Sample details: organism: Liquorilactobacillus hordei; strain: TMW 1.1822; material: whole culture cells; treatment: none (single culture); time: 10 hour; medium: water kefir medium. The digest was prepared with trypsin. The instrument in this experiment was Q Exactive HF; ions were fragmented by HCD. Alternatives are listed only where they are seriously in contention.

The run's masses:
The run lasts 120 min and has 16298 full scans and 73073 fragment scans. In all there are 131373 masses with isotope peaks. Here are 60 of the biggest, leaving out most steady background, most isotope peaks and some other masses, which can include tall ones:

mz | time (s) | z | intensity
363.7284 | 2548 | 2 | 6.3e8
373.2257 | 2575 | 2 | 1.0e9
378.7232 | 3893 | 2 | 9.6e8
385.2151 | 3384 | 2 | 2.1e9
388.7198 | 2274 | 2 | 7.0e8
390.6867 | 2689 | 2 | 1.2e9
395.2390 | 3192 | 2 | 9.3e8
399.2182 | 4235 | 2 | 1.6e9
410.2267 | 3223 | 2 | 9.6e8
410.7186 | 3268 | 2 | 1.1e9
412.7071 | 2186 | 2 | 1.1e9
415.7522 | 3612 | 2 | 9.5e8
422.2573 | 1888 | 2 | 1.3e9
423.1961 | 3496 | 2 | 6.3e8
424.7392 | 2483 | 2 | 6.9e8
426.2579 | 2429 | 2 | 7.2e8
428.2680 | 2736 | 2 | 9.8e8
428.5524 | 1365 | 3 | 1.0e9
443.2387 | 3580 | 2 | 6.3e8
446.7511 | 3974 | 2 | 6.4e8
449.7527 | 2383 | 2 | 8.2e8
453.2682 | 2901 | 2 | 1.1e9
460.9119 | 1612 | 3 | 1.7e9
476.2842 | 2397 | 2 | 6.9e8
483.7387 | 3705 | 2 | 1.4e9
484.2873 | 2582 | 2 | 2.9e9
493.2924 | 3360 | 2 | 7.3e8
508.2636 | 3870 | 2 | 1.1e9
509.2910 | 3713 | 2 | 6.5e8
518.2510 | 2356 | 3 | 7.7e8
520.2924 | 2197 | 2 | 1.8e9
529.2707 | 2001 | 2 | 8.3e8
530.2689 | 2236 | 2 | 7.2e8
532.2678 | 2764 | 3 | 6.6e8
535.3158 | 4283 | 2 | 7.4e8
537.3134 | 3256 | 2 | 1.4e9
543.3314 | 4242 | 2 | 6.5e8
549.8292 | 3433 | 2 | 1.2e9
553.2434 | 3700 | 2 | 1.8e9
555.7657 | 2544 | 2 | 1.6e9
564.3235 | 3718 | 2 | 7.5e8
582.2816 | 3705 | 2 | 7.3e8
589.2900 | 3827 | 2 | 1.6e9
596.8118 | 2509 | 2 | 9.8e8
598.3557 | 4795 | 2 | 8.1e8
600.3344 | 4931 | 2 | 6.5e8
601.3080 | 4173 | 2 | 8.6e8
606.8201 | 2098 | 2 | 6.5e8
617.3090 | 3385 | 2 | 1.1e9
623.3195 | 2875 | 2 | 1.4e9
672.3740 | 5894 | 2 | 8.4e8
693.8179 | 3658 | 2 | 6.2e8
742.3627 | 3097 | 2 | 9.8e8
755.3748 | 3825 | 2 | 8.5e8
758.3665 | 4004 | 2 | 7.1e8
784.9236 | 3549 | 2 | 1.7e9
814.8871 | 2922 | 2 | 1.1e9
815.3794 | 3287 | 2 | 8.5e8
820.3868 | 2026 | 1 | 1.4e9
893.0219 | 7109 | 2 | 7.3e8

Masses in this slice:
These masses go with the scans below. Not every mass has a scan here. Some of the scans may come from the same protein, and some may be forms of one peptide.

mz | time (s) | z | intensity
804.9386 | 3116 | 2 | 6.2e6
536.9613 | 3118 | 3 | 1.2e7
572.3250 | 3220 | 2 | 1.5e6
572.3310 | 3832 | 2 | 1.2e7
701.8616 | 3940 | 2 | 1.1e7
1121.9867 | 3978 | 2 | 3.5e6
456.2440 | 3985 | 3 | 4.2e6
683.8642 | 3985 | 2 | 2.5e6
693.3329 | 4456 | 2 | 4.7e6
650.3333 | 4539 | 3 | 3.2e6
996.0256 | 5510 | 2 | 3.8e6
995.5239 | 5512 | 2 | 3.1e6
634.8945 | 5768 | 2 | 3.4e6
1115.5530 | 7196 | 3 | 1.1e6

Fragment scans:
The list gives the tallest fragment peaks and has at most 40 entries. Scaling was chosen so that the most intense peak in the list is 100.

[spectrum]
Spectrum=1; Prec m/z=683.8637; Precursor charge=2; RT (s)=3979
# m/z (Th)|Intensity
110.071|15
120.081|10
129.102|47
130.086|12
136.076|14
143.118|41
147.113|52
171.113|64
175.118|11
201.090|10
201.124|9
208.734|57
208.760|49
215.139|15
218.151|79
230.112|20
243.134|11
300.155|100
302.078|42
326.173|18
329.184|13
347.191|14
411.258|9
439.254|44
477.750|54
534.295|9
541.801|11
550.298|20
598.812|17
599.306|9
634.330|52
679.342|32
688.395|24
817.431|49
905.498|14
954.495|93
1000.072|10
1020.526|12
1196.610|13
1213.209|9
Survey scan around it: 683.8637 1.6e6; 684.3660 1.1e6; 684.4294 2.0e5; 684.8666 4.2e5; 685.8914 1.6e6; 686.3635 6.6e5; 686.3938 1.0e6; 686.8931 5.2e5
Peak assignments: 147.11 y1 +K, 218.15 y2 +A, 347.19 y3 +E, 688.40 y6 +LID, 817.43 y7 +E, 954.50 y8 +H, 477.75 y8^2, 534.30 y9^2 +I, 1196.61 y10 +E, 598.81 y10^2, 634.33 y11^2 +A, 171.11 b2 +VA, 300.16 b3 +E, 550.30 b5 +IH, 679.34 b6 +E, 905.50 b8 +LI, 1020.53 b9 +D, 129.10 y1-H2O, 130.09 y1-NH3, 201.12 y2-NH3, 329.18 y3-H2O, 143.12 a2, 215.14 internal EI-CO, 243.13 internal EI, 110.07 immonium H
Candidate: VAEIHELIDEAK (confidence 99%)

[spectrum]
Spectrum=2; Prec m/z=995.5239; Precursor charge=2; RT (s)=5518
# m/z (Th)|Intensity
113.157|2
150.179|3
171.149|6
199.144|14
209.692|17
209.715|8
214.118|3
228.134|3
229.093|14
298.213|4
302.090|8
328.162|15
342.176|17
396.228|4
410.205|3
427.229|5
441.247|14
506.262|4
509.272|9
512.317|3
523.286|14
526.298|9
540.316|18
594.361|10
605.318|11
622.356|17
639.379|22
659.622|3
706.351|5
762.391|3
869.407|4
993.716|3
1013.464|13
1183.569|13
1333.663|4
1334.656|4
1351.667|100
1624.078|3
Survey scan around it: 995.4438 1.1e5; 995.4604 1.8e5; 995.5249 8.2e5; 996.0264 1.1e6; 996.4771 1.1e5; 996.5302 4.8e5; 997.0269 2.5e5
Peak assignments: 706.35 y6, 869.41 y7 +Y, 1013.46 y9 +GS, 1183.57 y11 +GL, 1351.67 y13 +PA, 199.14 b2 +VV, 298.21 b3 +V, 526.30 b5 +NN, 639.38 b6 +L, 1333.66 y13-H2O, 1334.66 y13-NH3, 509.27 b5-NH3, 622.36 b6-NH3, 171.15 a2, 214.12 internal VN, 228.13 internal NL, 229.09 internal NN, 328.16 internal VNN, 342.18 internal NNL, 427.23 internal VVNN, 441.25 internal VNNL
Candidate: VVVNNLPAGLGSYTGWNTK (confidence 90%)

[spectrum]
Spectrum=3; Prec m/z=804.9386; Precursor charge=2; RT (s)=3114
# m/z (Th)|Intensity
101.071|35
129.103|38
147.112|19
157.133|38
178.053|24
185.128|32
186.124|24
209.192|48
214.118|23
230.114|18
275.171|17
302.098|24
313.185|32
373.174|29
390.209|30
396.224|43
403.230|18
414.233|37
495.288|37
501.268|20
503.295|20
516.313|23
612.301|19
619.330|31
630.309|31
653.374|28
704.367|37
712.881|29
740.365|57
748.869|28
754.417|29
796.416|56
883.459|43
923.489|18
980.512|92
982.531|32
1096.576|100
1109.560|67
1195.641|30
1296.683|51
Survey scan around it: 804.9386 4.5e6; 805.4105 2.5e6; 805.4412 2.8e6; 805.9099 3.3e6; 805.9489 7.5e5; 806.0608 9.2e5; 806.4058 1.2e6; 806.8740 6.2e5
Peak assignments: 147.11 y1 +K, 275.17 y2 +Q, 403.23 y3 +Q, 516.31 y4 +L, 653.37 y5 +H, 754.42 y6 +T, 883.46 y7 +E, 982.53 y8 +V, 1096.58 y9 +N, 1195.64 y10 +V, 1296.68 y11 +T, 712.88 y12^2 +Q, 185.13 b2 +AL, 313.19 b3 +Q, 414.23 b4 +T, 129.10 y1-H2O, 704.37 y12-NH3^2, 396.22 b4-H2O, 495.29 b5-H2O, 157.13 a2, 796.42 precursor-NH3^2, 186.12 internal VN-CO, 214.12 internal VN, 230.11 internal QT, 101.07 immonium Q
Candidate: ALQTVNVETHLQQK (confidence 99%)
Likely co-fragmented peptide: IGSDKEGGSYLLSQR, 2+, precursor 805.41. Ions: 373.17 b4, 390.21 y3, 501.27 b5, 503.30 y4, 630.31 b6, 923.49 y8, 980.51 y9, 1109.56 y10

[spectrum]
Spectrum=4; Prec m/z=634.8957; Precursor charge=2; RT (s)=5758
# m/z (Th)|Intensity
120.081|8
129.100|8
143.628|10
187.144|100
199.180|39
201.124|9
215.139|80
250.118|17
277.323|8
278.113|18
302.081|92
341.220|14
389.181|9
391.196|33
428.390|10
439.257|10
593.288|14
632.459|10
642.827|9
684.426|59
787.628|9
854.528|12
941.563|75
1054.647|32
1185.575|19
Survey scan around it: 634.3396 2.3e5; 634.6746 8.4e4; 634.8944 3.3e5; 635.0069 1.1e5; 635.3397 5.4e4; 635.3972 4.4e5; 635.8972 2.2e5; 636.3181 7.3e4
Peak assignments: 684.43 y6, 854.53 y8 +GI, 941.56 y9 +S, 1054.65 y10 +I, 215.14 b2 +TL, 129.10 y1-H2O, 187.14 a2, 201.12 internal IS, 439.26 internal IPVE
Candidate: TLISGIPVEIVK (confidence 90%)

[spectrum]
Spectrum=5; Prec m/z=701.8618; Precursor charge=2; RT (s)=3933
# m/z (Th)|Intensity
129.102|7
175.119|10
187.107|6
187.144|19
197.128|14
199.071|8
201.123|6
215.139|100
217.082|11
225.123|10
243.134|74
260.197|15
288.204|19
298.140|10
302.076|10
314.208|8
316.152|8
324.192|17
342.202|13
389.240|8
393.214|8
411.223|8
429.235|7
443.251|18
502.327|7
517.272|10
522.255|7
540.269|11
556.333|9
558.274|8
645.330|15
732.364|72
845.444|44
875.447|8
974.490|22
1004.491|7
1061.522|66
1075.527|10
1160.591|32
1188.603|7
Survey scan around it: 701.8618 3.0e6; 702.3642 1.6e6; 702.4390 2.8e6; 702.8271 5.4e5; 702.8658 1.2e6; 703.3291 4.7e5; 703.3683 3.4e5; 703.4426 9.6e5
Peak assignments: 175.12 y1 +R, 288.20 y2 +L, 517.27 y4 +ND, 645.33 y5 +Q, 732.36 y6 +S, 845.44 y7 +I, 974.49 y8 +E, 1061.52 y9 +S, 1160.59 y10 +V, 243.13 b2 +EI, 342.20 b3 +V, 429.24 b4 +S, 558.27 b5 +E, 522.26 y9-H2O^2, 225.12 b2-H2O, 324.19 b3-H2O, 411.22 b4-H2O, 540.27 b5-H2O, 215.14 a2, 314.21 a3, 187.11 internal VS, 199.07 internal SE-H2O, 201.12 internal IS, 217.08 internal SE, 298.14 internal VSE-H2O, 316.15 internal VSE
Candidate: EIVSEISQNDLR (confidence 99%)

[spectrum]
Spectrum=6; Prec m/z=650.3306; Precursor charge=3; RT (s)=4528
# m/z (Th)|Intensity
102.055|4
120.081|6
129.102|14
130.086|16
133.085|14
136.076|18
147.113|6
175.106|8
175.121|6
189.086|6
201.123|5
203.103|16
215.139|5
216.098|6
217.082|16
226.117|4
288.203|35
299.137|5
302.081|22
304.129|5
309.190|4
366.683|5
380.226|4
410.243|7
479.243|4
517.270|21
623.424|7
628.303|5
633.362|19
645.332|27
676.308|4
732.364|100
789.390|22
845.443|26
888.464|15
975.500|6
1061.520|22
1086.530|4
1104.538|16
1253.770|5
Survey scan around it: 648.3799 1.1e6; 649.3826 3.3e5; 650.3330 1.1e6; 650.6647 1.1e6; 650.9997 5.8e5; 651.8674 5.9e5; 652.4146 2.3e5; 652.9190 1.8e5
Against scan 5, this peptide measures about 546.26 Da heavier. Recurring here: scan 5's y1, y2, y4, y5, y6, y7 and y9. Shifted by that mass: scan 5's b2 to 789.39 (b7 here), b3 to 888.46 (b8 here), b4 to 975.50 (b9 here), b5 to 1104.54 (b10 here).
Peak assignments: 175.12 y1 +R, 288.20 y2 +L, 517.27 y4 +ND, 645.33 y5 +Q, 732.36 y6 +S, 366.68 y6^2, 845.44 y7 +I, 1061.52 y9 +SE, 203.10 b2 +TT, 676.31 b6, 789.39 b7 +I, 888.46 b8 +V, 975.50 b9 +S, 1104.54 b10 +E, 628.30 y5-NH3, 479.24 b9-H2O^2, 1086.53 b10-H2O, 175.11 a2, 189.09 internal TD-CO, 201.12 internal IS, 216.10 internal SQ, 217.08 internal TD, 102.06 immonium E
Candidate: TTDTKEIVSEISQNDLR (confidence 99%)

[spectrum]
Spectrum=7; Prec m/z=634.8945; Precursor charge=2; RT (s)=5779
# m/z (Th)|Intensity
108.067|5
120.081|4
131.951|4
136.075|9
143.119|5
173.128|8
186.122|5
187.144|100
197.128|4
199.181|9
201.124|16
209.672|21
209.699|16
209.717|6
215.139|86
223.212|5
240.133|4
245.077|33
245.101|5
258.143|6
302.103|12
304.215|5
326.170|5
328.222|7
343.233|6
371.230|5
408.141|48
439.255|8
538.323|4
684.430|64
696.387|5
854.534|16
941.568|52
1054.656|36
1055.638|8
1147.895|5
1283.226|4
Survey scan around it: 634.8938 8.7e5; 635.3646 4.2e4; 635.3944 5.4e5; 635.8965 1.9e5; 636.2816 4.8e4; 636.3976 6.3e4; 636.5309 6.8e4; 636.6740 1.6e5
The same precursor as scan 4 and at about the same time. The peaks in common include that scan's b2, y6, y8, y9 and y10.
Peak assignments: 684.43 y6, 854.53 y8 +GI, 941.57 y9 +S, 1054.66 y10 +I, 215.14 b2 +TL, 328.22 b3 +I, 197.13 b2-H2O, 187.14 a2, 173.13 internal IS-CO, 201.12 internal IS, 240.13 internal ISG-H2O, 258.14 internal ISG, 326.17 internal PVE, 371.23 internal LISG, 439.26 internal IPVE, 538.32 internal PVEIV
Candidate: TLISGIPVEIVK (confidence 90%)

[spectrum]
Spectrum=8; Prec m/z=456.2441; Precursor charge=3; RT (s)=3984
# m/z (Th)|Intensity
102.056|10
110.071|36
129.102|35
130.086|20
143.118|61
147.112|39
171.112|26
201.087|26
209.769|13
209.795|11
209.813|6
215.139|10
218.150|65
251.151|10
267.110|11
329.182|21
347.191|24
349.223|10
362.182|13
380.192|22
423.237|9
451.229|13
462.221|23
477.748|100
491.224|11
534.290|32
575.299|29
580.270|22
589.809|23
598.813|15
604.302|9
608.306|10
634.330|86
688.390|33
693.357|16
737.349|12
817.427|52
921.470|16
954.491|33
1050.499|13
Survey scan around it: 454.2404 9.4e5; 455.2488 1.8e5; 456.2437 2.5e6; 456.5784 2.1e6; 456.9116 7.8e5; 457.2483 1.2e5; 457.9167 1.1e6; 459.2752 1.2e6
Same neutral mass as scan 1, in a different charge state and at about the same time. Recurring here: scan 1's y3, y6, y7, y8, y8^2, y9^2, y10^2 and y11^2.
Peak assignments: 147.11 y1 +K, 218.15 y2 +A, 347.19 y3 +E, 462.22 y4 +D, 575.30 y5 +I, 688.39 y6 +L, 817.43 y7 +E, 954.49 y8 +H, 477.75 y8^2, 534.29 y9^2 +I, 598.81 y10^2 +E, 634.33 y11^2 +A, 171.11 b2 +VA, 129.10 y1-H2O, 130.09 y1-NH3, 329.18 y3-H2O, 589.81 y10-H2O^2, 143.12 a2, 201.09 internal AE, 251.15 internal IH, 267.11 internal HE, 362.18 internal EIH-H2O, 380.19 internal EIH, 451.23 internal AEIH, 102.06 immonium E, 110.07 immonium H
Candidate: VAEIHELIDEAK (confidence 99%)

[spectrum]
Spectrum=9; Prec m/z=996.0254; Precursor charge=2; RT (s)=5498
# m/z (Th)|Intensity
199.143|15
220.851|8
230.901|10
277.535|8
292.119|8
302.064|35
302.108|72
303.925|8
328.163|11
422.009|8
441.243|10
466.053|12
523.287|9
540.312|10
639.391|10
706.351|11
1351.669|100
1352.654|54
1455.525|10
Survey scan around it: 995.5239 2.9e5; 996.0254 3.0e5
Peak assignments: 706.35 y6, 1351.67 y13, 199.14 b2 +VV, 639.39 b6, 328.16 internal VNN, 441.24 internal VNNL
Candidate: VVVNNLPAGLGSYTGWNTK with an M+1 precursor (confidence 60%)

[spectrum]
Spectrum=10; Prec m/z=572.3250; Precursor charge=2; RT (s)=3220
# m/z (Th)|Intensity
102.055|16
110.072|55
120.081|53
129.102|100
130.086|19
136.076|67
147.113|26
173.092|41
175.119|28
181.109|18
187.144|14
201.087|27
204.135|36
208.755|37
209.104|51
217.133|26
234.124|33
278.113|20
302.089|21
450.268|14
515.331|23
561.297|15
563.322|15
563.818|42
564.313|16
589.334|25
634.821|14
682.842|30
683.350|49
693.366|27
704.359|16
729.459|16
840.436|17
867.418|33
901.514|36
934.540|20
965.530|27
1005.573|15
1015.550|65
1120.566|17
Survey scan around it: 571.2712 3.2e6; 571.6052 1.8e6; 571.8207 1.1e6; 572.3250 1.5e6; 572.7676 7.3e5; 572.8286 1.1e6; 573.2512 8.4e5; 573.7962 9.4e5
Peak assignments: 175.12 y1 +R, 515.33 y5, 729.46 y7 +TL, 901.51 y9 +GD, 1015.55 y10 +N, 563.32 precursor-H2O^2, 563.82 precursor-NH3^2
Candidate: KNGDTLGGIIR (confidence 95%)

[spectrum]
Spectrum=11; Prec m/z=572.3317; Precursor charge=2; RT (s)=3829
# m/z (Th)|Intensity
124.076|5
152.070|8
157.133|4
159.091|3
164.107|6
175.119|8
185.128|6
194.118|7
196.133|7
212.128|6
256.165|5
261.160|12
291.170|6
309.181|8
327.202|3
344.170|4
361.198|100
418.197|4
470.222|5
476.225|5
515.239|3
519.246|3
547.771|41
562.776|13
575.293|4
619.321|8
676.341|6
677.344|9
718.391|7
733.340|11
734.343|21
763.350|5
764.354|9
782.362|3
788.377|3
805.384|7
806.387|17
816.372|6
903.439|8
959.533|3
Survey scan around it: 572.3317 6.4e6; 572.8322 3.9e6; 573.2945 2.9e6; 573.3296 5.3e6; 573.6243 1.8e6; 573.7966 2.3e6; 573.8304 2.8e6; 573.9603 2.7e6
Peak assignments: 619.32 y6, 718.39 y7 +V, 959.53 y10 +AAV, 185.13 b2 +LA, 256.17 b3 +A, 327.20 b4 +A, 157.13 a2
Candidate: LAAAVVGVNAMK (confidence 90%)

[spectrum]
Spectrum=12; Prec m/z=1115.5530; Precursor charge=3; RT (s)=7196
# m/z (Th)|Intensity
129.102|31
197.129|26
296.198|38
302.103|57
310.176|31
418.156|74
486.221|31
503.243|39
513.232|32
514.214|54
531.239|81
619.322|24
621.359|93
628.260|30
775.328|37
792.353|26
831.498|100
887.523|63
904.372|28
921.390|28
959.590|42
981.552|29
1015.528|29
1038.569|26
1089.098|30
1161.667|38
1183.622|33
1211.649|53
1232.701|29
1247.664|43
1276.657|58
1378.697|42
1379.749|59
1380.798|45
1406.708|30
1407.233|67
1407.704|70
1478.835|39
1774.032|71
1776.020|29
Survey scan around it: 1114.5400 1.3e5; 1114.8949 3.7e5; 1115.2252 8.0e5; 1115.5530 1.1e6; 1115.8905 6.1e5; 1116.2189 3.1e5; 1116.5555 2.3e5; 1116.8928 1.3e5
Peak assignments: 310.18 y2 +YK, 621.36 y5 +PTL, 831.50 y7 +PI, 959.59 y8 +K, 1161.67 y10 +AM, 1232.70 y11 +A, 1478.84 y13 +VF, 1774.03 y16 +PVV, 887.52 y16^2, 981.55 y18^2 +GM, 1038.57 y19^2 +N, 1089.10 y20^2 +T, 1211.65 y23^2 +GGM, 1406.71 y27^2, 418.16 b4, 531.24 b5 +L, 792.35 b8 +GGF, 921.39 b9 +E, 129.10 y1-H2O, 513.23 b5-H2O, 514.21 b5-NH3, 628.26 b7-NH3, 775.33 b8-NH3, 904.37 b9-NH3, 503.24 a5, 197.13 internal PV, 296.20 internal PVV
Candidate: TSDNLGGFEGGMTNGMPVVVFAAMKPIPTLYK with an M+2 precursor (confidence 65%) / TSDNLGGFEGGMTN[Deamidated]GMPVVVFAAMKPIPTLYK with an M+1 precursor (confidence 30%)
The 1 Da shift has two readings: isotope or deamidation.

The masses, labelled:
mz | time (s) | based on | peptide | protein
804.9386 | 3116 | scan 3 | ALQTVNVETHLQQK | aroC
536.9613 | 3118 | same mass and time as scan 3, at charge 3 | ALQTVNVETHLQQK | aroC
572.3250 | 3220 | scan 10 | KNGDTLGGIIR | aroC
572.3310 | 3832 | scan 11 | LAAAVVGVNAMK | aroC
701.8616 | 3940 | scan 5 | EIVSEISQNDLR | aroC
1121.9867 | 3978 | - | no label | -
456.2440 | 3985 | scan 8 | VAEIHELIDEAK | aroC
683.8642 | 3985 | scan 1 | VAEIHELIDEAK | aroC
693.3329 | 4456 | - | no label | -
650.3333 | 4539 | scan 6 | TTDTKEIVSEISQNDLR | aroC
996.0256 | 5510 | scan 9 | VVVNNLPAGLGSYTGWNTK with an M+1 precursor (uncertain) | aroC, if the peptide is right
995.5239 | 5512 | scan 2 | VVVNNLPAGLGSYTGWNTK | aroC
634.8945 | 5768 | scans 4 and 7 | TLISGIPVEIVK | Zinc metalloprotease (A0A3Q8CKD5)
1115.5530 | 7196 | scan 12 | TSDNLGGFEGGMTNGMPVVVFAAMKPIPTLYK with an M+2 precursor (uncertain) | aroC

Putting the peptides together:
- Scans 1, 2, 3, 5, 6, 8, 10, 11 and 12: 8 peptides of Chorismate synthase (aroC, A0A3Q8CWT3, Liquorilactobacillus hordei). These scans cover residues 174-190, 197-238, 243-254 and 287-332 of its 388 residues. Scan 9 may belong here too.